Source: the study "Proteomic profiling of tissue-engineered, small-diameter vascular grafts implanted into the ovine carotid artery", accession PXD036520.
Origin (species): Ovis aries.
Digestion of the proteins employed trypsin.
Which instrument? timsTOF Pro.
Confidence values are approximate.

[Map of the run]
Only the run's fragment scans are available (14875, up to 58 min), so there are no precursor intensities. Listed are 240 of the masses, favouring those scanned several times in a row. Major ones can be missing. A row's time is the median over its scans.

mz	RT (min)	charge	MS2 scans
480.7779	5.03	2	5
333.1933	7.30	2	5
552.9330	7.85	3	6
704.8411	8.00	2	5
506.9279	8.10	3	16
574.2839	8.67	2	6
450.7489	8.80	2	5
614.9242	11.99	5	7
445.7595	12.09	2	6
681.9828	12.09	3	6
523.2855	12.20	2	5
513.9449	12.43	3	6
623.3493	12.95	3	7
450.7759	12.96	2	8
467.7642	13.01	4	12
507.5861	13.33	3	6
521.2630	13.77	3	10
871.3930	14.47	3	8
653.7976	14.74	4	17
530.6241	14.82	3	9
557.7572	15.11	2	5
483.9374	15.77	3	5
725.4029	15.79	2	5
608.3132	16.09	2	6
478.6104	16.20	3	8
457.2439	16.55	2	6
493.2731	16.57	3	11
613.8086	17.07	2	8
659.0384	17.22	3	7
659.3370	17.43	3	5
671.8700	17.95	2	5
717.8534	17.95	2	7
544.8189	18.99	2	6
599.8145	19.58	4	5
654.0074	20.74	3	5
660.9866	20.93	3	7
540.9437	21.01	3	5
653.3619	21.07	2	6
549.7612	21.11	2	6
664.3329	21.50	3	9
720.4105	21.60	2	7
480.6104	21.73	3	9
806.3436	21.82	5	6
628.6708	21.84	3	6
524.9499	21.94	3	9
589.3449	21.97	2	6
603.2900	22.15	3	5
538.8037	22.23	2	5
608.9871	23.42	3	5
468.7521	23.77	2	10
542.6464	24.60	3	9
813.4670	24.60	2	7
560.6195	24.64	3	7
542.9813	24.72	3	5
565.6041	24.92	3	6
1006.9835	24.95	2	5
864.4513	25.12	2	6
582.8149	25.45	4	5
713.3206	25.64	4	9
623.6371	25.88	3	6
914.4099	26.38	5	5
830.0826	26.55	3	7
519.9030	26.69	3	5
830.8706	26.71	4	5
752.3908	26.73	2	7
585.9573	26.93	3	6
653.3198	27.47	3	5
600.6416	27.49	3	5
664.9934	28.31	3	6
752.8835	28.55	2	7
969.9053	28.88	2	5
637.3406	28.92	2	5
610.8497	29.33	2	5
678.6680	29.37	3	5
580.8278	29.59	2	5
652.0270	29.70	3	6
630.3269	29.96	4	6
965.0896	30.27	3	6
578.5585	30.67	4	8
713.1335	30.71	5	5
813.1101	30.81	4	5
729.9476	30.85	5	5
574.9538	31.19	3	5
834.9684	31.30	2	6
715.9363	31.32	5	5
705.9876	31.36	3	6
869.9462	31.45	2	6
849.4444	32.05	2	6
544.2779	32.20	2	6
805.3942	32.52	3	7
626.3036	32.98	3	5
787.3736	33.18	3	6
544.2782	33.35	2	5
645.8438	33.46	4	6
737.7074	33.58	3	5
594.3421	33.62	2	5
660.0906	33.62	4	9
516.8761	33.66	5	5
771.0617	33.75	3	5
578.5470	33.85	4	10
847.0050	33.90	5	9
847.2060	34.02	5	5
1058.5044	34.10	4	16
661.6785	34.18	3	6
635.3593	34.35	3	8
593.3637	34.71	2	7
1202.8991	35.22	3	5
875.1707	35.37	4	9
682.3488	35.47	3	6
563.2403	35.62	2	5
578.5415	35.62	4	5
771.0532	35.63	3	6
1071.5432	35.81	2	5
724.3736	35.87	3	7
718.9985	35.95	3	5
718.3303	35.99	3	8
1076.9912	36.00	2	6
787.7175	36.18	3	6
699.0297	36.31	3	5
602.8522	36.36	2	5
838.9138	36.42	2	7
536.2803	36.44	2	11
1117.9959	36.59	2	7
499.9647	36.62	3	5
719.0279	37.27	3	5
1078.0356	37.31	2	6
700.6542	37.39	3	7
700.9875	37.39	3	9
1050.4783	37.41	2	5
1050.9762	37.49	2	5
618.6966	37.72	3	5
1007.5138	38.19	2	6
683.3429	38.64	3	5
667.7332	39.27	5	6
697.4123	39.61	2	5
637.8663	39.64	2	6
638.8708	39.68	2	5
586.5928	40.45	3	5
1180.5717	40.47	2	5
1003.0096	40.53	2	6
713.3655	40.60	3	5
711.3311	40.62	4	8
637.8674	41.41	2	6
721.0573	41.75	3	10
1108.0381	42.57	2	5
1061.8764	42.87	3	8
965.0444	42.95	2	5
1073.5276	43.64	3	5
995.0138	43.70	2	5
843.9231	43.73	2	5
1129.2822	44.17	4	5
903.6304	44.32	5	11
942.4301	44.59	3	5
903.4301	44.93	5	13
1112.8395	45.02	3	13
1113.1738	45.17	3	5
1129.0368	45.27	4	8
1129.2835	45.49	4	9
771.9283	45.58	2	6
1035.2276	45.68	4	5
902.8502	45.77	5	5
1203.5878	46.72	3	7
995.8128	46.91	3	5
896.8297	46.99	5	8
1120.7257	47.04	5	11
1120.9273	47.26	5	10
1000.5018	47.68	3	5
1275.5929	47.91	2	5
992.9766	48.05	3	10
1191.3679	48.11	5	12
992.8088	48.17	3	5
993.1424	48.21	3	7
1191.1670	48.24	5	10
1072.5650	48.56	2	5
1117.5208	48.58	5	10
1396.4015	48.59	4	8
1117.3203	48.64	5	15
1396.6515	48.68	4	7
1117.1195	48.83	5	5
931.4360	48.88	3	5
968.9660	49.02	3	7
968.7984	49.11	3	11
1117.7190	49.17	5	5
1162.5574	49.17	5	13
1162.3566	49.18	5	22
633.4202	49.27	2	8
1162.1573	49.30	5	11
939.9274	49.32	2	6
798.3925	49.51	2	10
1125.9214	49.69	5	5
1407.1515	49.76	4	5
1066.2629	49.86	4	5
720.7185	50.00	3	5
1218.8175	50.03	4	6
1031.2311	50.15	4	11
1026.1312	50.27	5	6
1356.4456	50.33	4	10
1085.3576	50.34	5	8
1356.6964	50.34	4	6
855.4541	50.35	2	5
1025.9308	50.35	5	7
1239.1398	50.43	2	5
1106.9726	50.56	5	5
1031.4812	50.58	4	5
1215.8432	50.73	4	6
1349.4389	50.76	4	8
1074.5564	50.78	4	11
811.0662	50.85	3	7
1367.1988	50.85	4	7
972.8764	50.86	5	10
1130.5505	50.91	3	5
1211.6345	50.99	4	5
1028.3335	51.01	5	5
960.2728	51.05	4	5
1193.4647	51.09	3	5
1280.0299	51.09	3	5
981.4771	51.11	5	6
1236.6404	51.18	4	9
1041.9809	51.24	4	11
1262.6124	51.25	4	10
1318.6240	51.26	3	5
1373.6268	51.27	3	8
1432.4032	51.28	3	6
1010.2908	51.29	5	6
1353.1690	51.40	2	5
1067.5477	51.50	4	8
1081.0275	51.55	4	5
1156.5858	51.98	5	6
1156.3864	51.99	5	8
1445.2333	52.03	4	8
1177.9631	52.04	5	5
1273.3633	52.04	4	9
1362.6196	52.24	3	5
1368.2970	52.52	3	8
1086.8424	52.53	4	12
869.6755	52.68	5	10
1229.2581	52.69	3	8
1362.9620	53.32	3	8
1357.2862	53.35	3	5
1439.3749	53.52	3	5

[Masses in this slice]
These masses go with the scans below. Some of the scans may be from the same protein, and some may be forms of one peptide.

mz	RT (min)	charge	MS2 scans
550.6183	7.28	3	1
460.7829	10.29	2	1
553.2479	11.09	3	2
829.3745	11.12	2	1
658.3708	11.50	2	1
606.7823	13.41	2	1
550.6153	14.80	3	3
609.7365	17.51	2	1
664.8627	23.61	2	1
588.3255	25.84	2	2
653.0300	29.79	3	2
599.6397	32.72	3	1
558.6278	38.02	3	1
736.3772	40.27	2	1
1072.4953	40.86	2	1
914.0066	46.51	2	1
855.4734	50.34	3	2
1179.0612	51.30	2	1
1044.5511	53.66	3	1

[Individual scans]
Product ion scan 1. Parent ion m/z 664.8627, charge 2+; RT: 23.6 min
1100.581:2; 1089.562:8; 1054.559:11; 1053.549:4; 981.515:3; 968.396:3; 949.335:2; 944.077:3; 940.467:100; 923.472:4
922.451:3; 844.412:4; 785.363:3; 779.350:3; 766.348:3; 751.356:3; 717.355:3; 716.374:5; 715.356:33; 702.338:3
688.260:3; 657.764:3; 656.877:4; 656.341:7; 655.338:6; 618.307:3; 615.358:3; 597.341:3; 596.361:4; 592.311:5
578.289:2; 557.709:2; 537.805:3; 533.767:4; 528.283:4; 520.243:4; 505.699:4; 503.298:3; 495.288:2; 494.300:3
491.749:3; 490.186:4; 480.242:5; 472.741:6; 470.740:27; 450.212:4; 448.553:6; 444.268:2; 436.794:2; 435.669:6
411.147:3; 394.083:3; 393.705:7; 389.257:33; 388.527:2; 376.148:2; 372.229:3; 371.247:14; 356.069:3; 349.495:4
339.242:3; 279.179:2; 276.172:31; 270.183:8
Hits: {"FKIPGAPPASMGR": "near certain"}
Protein: Rab GDP dissociation inhibitor (JEQ12_004295, A0A6P9FQJ0)
Fragment ions:
ion	m/z
b2	276.172
KIP internal	339.242
b3-H2O	371.247
b3-NH3	372.229
b3	389.257
y8^2	393.705
y4	450.212
y10^2	470.740
b6-H2O	596.361
b6-NH3	597.341
y6	618.307
precursor-NH3^2	656.341
y7	715.356
y10-H2O	922.451
y10	940.467
y11	1053.549

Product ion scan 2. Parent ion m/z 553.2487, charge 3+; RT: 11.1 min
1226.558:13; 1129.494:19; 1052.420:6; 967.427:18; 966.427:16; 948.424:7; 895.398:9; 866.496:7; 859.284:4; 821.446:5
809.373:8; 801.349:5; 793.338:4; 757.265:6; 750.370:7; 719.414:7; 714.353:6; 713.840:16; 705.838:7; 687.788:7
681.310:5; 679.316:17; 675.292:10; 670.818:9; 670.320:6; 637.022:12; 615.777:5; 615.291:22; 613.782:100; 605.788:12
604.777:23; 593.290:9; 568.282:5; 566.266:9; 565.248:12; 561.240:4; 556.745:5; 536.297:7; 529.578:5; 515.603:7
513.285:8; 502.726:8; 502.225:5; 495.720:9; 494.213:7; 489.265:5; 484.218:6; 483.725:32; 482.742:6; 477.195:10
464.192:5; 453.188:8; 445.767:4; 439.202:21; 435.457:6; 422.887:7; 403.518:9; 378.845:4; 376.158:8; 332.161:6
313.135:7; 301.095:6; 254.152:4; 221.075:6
Hits: {"AC(cam)SLPYASESKEC(cam)R": "near certain"}
Protein: Fibulin 1 (FBLN1, A0AC11AP69)
Fragment ions:
ion	m/z
b3-H2O	301.095
PYA internal	332.161
y7-H2O^2	439.202
y3	464.192
y8^2	483.725
y9-NH3^2	556.745
y9^2	565.248
y10-H2O^2	604.777
y10^2	613.782
y11^2	670.320
y11^2 iso1	670.818
y5	679.316
y12^2	713.840
y7	895.398
y8-H2O	948.424
y8	966.427
y8 iso1	967.427
y9	1129.494
y10	1226.558

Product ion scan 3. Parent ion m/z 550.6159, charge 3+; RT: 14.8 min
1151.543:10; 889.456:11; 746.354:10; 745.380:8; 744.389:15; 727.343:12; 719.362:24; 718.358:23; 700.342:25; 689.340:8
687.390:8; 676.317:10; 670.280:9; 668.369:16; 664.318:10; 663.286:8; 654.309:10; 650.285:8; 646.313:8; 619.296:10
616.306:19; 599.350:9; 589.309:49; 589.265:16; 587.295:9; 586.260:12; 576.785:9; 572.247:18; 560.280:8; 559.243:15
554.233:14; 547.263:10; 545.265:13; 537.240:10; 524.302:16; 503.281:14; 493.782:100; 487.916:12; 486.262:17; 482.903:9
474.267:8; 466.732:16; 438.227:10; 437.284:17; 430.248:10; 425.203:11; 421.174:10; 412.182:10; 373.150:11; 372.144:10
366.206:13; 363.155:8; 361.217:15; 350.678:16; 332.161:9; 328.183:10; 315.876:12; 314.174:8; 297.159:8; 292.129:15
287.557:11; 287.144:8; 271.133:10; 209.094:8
Hits: {"GLKYQEGGVESAFHK": "very likely"}
Protein: Capping actin protein, gelsolin like (CAPG, A0AC11ECV7)
Fragment ions:
ion	m/z
y6-H2O^2	350.678
y5	589.309
y12^2	676.317
y6-H2O	700.342
y6	718.358
b6	719.362

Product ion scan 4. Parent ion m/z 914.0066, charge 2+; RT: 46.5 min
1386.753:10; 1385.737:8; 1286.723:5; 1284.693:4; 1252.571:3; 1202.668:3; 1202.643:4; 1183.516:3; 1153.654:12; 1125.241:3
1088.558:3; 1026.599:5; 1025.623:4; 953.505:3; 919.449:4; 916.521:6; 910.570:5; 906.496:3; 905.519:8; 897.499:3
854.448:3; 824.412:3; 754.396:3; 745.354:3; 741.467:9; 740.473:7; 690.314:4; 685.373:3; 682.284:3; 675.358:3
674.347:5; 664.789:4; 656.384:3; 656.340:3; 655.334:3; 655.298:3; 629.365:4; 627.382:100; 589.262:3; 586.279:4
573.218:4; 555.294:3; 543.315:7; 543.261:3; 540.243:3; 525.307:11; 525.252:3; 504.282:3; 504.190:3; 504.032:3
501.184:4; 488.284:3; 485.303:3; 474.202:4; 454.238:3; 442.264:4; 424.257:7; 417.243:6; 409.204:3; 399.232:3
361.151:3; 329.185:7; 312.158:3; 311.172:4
Hits: {"VQTLTMQDGLIPLEIR": "near certain"}
Protein: Selenium binding protein 1 (SELENBP1, A0AC11EF43)
Fragment ions:
ion	m/z
b3-H2O	311.172
b3-NH3	312.158
b3	329.185
TMQ internal	361.151
y3-H2O	399.232
y3	417.243
b4-H2O	424.257
b4	442.264
b5-H2O	525.307
b5	543.315
y5	627.382
b6-H2O	656.340
b6	674.347
y6	740.473
y8	910.570
y10	1153.654
y11	1284.693
y12	1385.737

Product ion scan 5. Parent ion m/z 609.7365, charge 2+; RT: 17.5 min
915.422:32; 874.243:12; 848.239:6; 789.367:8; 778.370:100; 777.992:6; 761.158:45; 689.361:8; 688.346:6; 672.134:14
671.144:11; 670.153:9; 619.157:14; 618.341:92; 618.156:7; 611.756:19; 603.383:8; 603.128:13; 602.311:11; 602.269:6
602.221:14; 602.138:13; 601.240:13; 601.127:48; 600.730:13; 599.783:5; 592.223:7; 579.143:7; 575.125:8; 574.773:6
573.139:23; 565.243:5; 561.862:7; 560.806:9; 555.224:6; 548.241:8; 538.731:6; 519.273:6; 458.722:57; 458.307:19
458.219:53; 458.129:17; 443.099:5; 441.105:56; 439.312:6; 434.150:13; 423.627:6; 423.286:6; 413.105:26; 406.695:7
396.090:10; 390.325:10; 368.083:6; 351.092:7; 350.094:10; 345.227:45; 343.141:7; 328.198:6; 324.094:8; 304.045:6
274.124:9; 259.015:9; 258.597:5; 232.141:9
Hits: {"C(pyrocam)C(cam)HC(cam)C(cam)LLGR": "very likely"}
Protein: Fibulin 1 (FBLN1, A0AC11AP69)
Fragment ions:
ion	m/z
y2	232.141
C(cam)L internal	274.124
b2	304.045
y3-NH3	328.198
y3	345.227
a3	413.105
C(cam)C(cam)L internal	434.150
b3	441.105
C(cam)HC(cam) internal	458.129
y7^2	458.219
y4	458.307
y7^2 iso1	458.722
a4	573.139
precursor-H2O^2	600.730
b4	601.127
C(cam)HC(cam)C(cam) internal	618.156
y5	618.341
b5	761.158
y6	778.370
b6	874.243
y7	915.422

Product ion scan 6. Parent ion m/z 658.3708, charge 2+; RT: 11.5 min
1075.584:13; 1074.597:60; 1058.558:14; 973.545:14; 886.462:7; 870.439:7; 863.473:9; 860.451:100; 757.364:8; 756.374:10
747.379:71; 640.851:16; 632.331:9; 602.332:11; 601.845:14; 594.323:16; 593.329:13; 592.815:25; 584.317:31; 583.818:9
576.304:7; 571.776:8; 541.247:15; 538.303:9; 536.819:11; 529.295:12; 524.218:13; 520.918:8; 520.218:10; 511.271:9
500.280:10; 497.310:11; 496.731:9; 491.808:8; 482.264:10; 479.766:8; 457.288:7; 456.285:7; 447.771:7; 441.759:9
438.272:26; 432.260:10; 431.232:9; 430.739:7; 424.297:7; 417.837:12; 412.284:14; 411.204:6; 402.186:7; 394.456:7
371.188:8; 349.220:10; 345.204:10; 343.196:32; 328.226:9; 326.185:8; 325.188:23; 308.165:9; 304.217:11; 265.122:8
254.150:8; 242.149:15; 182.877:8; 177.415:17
Hits: {"LQTILSNNEKR": "near certain"}
Protein: Ganglioside GM2 activator (GM2A, A0AC11DIQ8)
Fragment ions:
ion	m/z
b2	242.149
b3-H2O	325.188
TIL internal	328.226
b3	343.196
y7^2	430.739
y3	432.260
b4-H2O	438.272
b4	456.285
y9-NH3^2	529.295
y10-H2O^2	592.815
y10-NH3^2	593.329
y6	747.379
y7	860.451
y8	973.545
y9	1074.597

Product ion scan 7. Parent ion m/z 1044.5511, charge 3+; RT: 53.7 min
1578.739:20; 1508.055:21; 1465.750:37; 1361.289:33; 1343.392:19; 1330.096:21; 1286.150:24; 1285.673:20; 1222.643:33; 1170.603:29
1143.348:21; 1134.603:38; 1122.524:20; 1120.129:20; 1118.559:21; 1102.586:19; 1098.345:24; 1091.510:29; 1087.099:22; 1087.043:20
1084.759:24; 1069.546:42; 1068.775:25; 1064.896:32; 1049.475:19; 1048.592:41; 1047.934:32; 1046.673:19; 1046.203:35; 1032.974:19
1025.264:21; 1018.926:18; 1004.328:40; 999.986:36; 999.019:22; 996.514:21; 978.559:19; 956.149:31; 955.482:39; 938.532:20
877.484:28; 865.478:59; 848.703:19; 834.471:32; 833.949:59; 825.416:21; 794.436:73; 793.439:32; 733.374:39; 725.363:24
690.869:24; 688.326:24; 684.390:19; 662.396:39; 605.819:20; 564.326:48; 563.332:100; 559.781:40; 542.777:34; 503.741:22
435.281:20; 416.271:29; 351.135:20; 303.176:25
Hits: {"TLAEHNPAGNIFLSPFSISSALAMVFLGAR": "very likely"}
Protein: Serpin family B member 1 (SERPINB1, A0AC11EG99)
Fragment ions:
ion	m/z
y3	303.176
b11^2	559.781
y5	563.332
y6	662.396
b14^2	733.374
y7	793.439
y16^2	833.949
y17^2	877.484
b18^2	955.482
b19^2	999.019
y10	1048.592
b21-NH3^2	1069.546
b11	1118.559
b22^2	1134.603
y12	1222.643
b14	1465.750

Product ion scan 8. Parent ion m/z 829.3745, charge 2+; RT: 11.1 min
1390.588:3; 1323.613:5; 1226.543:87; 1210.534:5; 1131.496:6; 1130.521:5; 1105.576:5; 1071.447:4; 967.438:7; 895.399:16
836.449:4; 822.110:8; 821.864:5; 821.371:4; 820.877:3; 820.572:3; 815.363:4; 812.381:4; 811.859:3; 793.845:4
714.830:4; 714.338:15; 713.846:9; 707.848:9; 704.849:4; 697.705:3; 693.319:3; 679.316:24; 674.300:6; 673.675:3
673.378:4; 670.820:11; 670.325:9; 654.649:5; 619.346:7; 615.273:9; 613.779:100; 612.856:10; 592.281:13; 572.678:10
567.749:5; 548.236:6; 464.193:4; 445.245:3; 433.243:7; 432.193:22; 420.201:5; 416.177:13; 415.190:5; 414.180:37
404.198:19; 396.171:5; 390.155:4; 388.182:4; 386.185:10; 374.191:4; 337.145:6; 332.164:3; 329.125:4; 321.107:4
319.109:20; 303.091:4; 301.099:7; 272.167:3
The same neutral mass as scan 2, in a different charge state and at about the same time. The peaks in common include that scan's y3, y5, y7, y10, y10^2, y11^2 and y12^2.
Hits: {"AC(cam)SLPYASESKEC(cam)R": "near certain"}
Protein: Fibulin 1 (FBLN1, A0AC11AP69)
Fragment ions:
ion	m/z
b3-H2O	301.099
b3	319.109
PYA internal	332.164
a4	404.198
b4-H2O	414.180
b4	432.193
LPYA internal	445.245
y3	464.193
PYASE internal	548.236
y4	592.281
y10^2	613.779
y11^2	670.325
b6-H2O	674.300
y5	679.316
y12^2	713.846
y13^2	793.845
y7	895.399
y10	1226.543
b12	1323.613

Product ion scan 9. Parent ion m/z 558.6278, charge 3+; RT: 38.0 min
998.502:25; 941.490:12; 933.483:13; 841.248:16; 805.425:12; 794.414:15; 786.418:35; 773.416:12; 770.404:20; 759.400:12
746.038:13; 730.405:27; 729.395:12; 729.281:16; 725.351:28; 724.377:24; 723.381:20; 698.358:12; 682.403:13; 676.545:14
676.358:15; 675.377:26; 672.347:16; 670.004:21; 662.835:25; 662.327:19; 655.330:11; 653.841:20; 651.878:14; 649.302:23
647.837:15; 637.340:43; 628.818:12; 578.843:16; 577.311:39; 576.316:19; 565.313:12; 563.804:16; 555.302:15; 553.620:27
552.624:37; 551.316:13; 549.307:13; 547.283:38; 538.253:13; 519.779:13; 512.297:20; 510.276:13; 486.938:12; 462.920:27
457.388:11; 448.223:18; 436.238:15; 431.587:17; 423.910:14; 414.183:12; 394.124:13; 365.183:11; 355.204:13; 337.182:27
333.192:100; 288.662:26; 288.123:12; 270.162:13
Hits: {"ESAIFKQFFKDWK": "near certain"}
Protein: Capping actin protein, gelsolin like (CAPG, A0AC11ECV7)
Fragment ions:
ion	m/z
b3	288.123
y4^2	288.662
y2	333.192
y3	448.223
y10^3	462.920
precursor-H2O^3	552.624
y8-NH3^2	555.302
y8^2	563.804
y4	576.316
y9-NH3^2	628.818
y9^2	637.340
b11-NH3^2	662.835
b6	676.358
y5	723.381
y11^2	729.395
b7-H2O	786.418
b8-H2O	933.483
y7	998.502

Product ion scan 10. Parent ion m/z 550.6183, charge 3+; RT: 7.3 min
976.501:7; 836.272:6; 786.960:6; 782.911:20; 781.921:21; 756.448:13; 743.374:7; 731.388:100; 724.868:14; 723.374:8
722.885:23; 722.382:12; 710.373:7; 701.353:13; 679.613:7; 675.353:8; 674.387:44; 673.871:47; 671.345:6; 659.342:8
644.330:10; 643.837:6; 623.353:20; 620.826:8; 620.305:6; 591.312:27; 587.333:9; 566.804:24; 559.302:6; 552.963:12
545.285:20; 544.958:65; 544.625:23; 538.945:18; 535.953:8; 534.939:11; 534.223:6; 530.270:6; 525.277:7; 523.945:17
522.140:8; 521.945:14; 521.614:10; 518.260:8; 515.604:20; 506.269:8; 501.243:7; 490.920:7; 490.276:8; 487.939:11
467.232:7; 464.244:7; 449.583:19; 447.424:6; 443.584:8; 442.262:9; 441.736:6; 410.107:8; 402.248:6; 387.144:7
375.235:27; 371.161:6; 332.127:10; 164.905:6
Hits: {"STDTLRQEKTDTVR": "near certain"}
Protein: Fibulin 1 (FBLN1, A0AC11AP69)
Fragment ions:
ion	m/z
y3	375.235
b4-H2O	387.144
y11^3	449.583
b9^2	530.270
precursor-H2O^3	544.625
y9^2	566.804
y5	591.312
y10^2	623.353
y11^2	673.871
y12-H2O^2	722.382
y12-NH3^2	722.885
y12^2	731.388
y13^2	781.921
y8	976.501

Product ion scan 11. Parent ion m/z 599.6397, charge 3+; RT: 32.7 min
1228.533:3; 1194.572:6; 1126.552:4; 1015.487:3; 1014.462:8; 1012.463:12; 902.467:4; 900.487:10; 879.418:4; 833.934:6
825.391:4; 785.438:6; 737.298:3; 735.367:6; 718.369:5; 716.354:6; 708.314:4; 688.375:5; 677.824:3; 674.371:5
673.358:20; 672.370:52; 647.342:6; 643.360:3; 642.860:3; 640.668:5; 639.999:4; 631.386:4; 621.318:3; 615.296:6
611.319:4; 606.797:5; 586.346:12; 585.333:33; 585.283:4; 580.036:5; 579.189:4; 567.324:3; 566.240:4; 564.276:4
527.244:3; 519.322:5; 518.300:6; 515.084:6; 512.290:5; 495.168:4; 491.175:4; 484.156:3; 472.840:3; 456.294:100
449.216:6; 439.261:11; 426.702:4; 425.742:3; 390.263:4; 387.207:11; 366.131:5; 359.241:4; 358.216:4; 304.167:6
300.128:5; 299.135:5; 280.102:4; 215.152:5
Hits: {"FKLEESYDLSEPLAR": "near certain"}
Protein: Serpin family B member 1 (SERPINB1, A0AC11EG99)
Fragment ions:
ion	m/z
y3	359.241
SYD internal	366.131
y4-NH3	439.261
b7^2	449.216
y4	456.294
b4	518.300
y5-H2O	567.324
y5	585.333
b10^2	606.797
b5	647.342
y6	672.370
b6-H2O	716.354
b7-H2O	879.418
y8	900.487
b8	1012.463
b10-H2O	1194.572

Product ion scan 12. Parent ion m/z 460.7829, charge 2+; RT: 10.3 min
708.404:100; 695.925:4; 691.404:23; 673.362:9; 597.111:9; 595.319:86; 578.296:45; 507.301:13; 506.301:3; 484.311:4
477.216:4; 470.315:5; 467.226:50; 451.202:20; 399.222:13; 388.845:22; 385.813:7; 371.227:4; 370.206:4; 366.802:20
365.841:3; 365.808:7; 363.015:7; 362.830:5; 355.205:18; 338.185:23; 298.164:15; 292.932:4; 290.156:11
Hits: {"VLLKEYR": "very likely"}
Protein: Phosphatidylinositol transfer protein alpha (PITPNA, A0AC11DDL3)
Fragment ions:
ion	m/z
y4^2	298.164
y2	338.185
LKE internal	371.227
y3	467.226
LLKE internal	484.311
y4-NH3	578.296
y4	595.319
y5	708.404

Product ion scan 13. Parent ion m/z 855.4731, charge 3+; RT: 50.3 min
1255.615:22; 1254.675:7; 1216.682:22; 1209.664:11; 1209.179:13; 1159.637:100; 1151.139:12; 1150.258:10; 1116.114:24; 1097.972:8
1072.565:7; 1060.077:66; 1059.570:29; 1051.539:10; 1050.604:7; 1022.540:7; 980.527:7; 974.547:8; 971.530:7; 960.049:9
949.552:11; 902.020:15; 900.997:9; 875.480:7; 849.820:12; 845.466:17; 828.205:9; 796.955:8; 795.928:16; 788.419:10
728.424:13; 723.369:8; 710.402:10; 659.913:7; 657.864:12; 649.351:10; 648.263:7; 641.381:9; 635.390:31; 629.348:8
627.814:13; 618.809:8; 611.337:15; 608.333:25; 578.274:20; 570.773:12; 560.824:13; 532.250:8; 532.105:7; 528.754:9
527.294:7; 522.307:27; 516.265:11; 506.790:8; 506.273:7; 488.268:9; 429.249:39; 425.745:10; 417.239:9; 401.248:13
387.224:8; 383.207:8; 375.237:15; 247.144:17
Hits: {"FVSISDLLVPKDLGTESQIFISR": "near certain"}
Protein: Rab GDP dissociation inhibitor (JEQ12_004295, A0A6P9FQJ0)
Fragment ions:
ion	m/z
b2	247.144
y3	375.237
VSIS internal	387.224
y7^2	425.745
b4-H2O	429.249
y4	522.307
y5	635.390
b12-NH3^2	649.351
b12^2	657.864
y14^2	795.928
y15^2	845.466
b8	875.480
y16^2	902.020
y17-H2O^2	949.552
b9	974.547
y19^2	1059.570
y19^2 iso1	1060.077
y20^2	1116.114
y21-NH3^2	1151.139
y21^2	1159.637
y22^2	1209.179

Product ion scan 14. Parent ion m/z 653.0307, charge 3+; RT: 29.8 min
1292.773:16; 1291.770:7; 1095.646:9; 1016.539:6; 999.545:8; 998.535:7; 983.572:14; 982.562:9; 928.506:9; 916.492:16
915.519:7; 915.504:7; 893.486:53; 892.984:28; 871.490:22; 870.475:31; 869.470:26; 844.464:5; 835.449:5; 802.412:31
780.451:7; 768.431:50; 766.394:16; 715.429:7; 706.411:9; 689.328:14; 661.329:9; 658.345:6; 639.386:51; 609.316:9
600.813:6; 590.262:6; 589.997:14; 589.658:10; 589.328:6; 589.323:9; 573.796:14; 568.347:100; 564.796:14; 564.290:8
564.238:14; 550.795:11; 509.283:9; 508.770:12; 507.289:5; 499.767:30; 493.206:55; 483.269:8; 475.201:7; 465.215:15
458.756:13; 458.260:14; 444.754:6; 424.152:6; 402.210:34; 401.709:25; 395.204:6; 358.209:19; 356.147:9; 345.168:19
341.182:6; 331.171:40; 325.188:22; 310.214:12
Hits: {"TNTRTSKVSSLQAEPLPK": "long shot"}
Protein: RAB3 GTPase activating non-catalytic protein subunit 2 (RAB3GAP2, A0AC11BAN8), if the peptide is right
Fragment ions:
ion	m/z
b6^2	331.171
b8^2	444.754
y9-NH3^2	483.269
b6	661.329
b8-H2O	870.475
y16^2	871.490
y17^2	928.506
y9	982.562
Probably co-isolated: VAPEEHPVLLTEAPLNPK (3+, m/z 652.02): y3 358.209, y5 568.347, y6 639.386, y7 768.431, y10 1095.646, y12 1291.770

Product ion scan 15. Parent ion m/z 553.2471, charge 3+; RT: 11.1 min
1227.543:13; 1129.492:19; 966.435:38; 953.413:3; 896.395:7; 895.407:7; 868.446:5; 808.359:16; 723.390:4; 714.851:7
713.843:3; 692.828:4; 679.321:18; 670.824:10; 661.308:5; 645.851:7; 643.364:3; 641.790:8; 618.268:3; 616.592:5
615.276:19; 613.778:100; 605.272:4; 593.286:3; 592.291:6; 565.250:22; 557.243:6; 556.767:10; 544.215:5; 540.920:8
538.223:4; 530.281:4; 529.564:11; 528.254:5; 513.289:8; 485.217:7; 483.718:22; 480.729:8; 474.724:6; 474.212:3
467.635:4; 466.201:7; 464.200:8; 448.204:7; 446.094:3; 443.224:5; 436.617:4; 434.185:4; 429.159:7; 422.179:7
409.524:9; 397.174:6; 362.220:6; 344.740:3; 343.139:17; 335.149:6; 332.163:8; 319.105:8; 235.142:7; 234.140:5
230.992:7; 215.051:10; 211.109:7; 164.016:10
Same precursor as scan 2 and at about the same time. Shared peaks include that scan's y5, y7, y8, y8^2, y9, y9^2, y10^2 and y12^2.
Hits: {"AC(cam)SLPYASESKEC(cam)R": "near certain"}
Protein: Fibulin 1 (FBLN1, A0AC11AP69)
Fragment ions:
ion	m/z
b3	319.105
PYA internal	332.163
y2	335.149
y7^2	448.204
y3	464.200
y8^2	483.718
y9^2	565.250
y4	592.291
y10-NH3^2	605.272
y10^2	613.778
y5-H2O	661.308
y5	679.321
y12^2	713.843
y6	808.359
y7	895.407
y8	966.435
y9	1129.492

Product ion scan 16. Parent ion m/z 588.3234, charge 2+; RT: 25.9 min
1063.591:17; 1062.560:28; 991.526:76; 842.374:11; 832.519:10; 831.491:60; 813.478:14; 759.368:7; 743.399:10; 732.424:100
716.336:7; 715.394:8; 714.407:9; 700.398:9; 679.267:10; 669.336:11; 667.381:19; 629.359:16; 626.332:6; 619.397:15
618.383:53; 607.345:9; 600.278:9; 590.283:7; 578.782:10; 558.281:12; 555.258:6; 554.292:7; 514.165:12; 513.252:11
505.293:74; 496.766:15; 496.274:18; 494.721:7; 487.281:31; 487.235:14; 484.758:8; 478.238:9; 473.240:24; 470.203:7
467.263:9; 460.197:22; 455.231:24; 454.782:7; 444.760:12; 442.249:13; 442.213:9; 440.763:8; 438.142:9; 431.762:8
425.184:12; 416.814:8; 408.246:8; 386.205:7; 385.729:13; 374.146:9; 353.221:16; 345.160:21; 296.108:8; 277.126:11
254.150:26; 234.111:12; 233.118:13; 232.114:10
Hits: {"LAC(cam)VNISASLK": "near certain"}
Protein: Ganglioside GM2 activator (GM2A, A0AC11DIQ8)
Fragment ions:
ion	m/z
b3	345.160
NISA internal	386.205
C(cam)VNI internal	487.235
y5-H2O	487.281
y9^2	496.274
y5	505.293
b5	558.281
y6	618.383
y7-H2O	714.407
y7-NH3	715.394
y7	732.424
y8-H2O	813.478
y8	831.491
y9	991.526
y10	1062.560

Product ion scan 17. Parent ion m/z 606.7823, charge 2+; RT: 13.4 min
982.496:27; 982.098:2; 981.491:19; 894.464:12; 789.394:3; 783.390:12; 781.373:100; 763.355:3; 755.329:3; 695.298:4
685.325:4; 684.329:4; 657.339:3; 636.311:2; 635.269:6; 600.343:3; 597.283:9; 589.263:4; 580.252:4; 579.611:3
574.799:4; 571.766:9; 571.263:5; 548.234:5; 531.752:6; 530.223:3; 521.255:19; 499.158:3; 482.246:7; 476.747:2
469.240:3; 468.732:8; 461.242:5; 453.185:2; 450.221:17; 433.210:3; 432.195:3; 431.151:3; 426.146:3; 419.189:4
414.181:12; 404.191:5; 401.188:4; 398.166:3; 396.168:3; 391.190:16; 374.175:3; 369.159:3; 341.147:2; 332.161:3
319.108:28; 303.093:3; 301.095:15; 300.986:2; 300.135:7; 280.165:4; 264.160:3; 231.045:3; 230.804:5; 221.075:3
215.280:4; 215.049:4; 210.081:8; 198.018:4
Compared with scan 15, the neutral mass is about 445.17 Da lighter. The peaks in common include that scan's b3. Shifted by that mass, divided by the ion's charge: scan 15's y8 to 521.255 (y5 here), y9 to 684.329 (y6 here), y10^2 to 391.190 (y7^2 here).
Hits: {"AC(cam)SLPYASESK": "near certain"}
Protein: Fibulin 1 (FBLN1, A0AC11AP69)
Fragment ions:
ion	m/z
b3-H2O	301.095
b3	319.108
PYA internal	332.161
y7^2	391.190
b4-H2O	414.181
b4	432.195
y4	450.221
SLPY internal	461.242
y9-H2O^2	482.246
y5	521.255
PYASE internal	548.234
y10^2	571.263
PYASES internal	635.269
y6	684.329
b7	763.355
y7	781.373
y8	894.464
y9	981.491

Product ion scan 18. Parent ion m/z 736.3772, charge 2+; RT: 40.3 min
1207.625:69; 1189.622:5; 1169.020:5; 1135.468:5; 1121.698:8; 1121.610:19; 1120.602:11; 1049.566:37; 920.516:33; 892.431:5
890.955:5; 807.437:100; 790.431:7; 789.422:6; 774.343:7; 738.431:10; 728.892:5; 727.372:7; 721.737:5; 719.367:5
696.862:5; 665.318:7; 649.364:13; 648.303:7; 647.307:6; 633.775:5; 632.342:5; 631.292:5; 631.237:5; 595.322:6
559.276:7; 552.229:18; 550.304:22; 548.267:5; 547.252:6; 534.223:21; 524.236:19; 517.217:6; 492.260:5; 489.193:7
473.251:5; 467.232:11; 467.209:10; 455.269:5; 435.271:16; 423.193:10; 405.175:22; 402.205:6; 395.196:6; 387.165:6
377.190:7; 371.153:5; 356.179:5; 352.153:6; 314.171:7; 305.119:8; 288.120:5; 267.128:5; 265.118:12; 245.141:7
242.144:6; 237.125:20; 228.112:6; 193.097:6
Hits: {"TYSAELASVDFLR": "near certain"}
Protein: Serpin family B member 1 (SERPINB1, A0AC11EG99)
Fragment ions:
ion	m/z
a2	237.125
b2	265.118
SAE internal	288.120
AEL internal	314.171
b3	352.153
a4	395.196
b4-H2O	405.175
b4	423.193
y3	435.271
a5	524.236
b5-H2O	534.223
y4	550.304
b5	552.229
y11-H2O^2	595.322
y5-NH3	632.342
b6-H2O	647.307
y5	649.364
b6	665.318
y6-NH3	719.367
precursor-H2O^2	727.372
y7-H2O	789.422
y7	807.437
y8	920.516
y9	1049.566
y10	1120.602
y11-H2O	1189.622
y11	1207.625

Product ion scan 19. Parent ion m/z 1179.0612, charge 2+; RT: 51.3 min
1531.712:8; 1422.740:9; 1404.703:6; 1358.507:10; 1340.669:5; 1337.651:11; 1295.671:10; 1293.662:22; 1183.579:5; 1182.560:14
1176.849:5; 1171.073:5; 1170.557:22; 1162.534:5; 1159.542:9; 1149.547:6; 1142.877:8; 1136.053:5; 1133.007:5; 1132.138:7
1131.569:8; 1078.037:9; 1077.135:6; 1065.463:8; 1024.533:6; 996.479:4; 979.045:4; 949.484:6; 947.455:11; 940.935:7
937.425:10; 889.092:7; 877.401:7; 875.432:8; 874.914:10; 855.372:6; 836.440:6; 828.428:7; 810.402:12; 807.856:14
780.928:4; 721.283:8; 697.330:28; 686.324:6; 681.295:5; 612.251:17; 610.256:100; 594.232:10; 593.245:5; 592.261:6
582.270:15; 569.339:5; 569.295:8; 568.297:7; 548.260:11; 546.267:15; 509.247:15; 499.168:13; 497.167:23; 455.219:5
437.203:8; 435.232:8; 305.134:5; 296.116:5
Hits: {"SDFM(ox)LPDLELPSWLSTGNYR": "very likely"}
Protein: Ganglioside GM2 activator (GM2A, A0AC11DIQ8)
Fragment ions:
ion	m/z
b4	497.167
y4	509.247
PDLEL internal	568.297
y10-NH3^2	582.270
b5	610.256
y6	697.330
y7	810.402
y8	996.479
y18^2	1078.037
b10-H2O	1159.542
precursor-NH3^2	1170.557
y11	1293.662
y12-H2O	1404.703

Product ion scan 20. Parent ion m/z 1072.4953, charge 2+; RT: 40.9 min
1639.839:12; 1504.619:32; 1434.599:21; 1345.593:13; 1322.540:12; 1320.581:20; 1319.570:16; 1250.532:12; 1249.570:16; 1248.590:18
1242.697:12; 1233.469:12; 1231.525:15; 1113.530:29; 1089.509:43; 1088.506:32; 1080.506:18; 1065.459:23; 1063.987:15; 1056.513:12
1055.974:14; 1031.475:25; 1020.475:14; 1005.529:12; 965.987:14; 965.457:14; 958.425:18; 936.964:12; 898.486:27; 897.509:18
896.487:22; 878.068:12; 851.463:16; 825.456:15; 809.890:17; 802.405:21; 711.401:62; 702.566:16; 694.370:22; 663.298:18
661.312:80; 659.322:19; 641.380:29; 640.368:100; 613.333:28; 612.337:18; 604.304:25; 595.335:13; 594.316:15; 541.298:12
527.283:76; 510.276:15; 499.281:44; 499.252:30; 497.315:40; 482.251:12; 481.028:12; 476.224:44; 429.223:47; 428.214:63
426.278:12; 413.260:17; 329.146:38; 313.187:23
Hits: {"DVGGVVLANAC(cam)GPC(cam)IGQWDR": "very likely"}
Protein: Aconitate hydratase, mitochondrial (JEQ12_015178, A0A6P7E0I5)
Fragment ions:
ion	m/z
VGGV internal	313.187
b4	329.146
b5	428.214
y3	476.224
b6	527.283
b7	640.368
y5	661.312
b8	711.401
b9	825.456
b10	896.487
y17^2	936.964
y18^2	965.457
y8	1031.475
b11	1056.513
precursor-NH3^2	1063.987
y9	1088.506
y9 iso1	1089.509
b12	1113.530
y11	1319.570
y11 iso1	1320.581
y13	1504.619

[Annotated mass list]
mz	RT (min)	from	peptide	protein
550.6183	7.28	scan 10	STDTLRQEKTDTVR	FBLN1
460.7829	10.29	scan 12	VLLKEYR	PITPNA
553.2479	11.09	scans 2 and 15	AC(cam)SLPYASESKEC(cam)R	FBLN1
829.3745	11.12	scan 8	AC(cam)SLPYASESKEC(cam)R	FBLN1
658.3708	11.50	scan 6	LQTILSNNEKR	GM2A
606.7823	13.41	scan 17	AC(cam)SLPYASESK	FBLN1
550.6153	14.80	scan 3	GLKYQEGGVESAFHK	CAPG
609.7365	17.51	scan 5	C(pyrocam)C(cam)HC(cam)C(cam)LLGR	FBLN1
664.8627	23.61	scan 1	FKIPGAPPASMGR	Rab GDP dissociation inhibitor (A0A6P9FQJ0)
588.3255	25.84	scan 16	LAC(cam)VNISASLK	GM2A
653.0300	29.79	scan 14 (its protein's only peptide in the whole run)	TNTRTSKVSSLQAEPLPK (only a guess)	RAB3GAP2, if the peptide is right (rests on one peptide)
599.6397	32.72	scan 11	FKLEESYDLSEPLAR	SERPINB1
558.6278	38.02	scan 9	ESAIFKQFFKDWK	CAPG
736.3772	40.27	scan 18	TYSAELASVDFLR	SERPINB1
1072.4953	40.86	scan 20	DVGGVVLANAC(cam)GPC(cam)IGQWDR	Aconitate hydratase, mitochondrial (A0A6P7E0I5)
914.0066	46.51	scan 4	VQTLTMQDGLIPLEIR	SELENBP1
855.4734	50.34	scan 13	FVSISDLLVPKDLGTESQIFISR	Rab GDP dissociation inhibitor (A0A6P9FQJ0)
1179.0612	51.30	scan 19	SDFM(ox)LPDLELPSWLSTGNYR	GM2A
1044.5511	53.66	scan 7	TLAEHNPAGNIFLSPFSISSALAMVFLGAR	SERPINB1

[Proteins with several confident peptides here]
- Scans 1 and 13: 2 peptides of Rab GDP dissociation inhibitor (JEQ12_004295, A0A6P9FQJ0). These scans cover residues 56-68 and 380-402 of its 445 residues.
- Scans 2, 5, 8, 10, 15 and 17: 4 peptides of Fibulin 1 (FBLN1, A0AC11AP69). These scans cover residues 49-62, 109-117 and 566-579 of its 706 residues.
- Scans 3 and 9: 2 peptides of Capping actin protein, gelsolin like (CAPG, A0AC11ECV7). These scans cover residues 158-172 and 382-394 of its 394 residues.
- Scans 6, 16 and 19: 3 peptides of Ganglioside GM2 activator (GM2A, A0AC11DIQ8). These scans cover residues 150-191 of its 201 residues.
- Scans 7, 11 and 18: 3 peptides of Serpin family B member 1 (SERPINB1, A0AC11EG99). These scans cover residues 51-80, 143-155 and 308-322 of its 410 residues.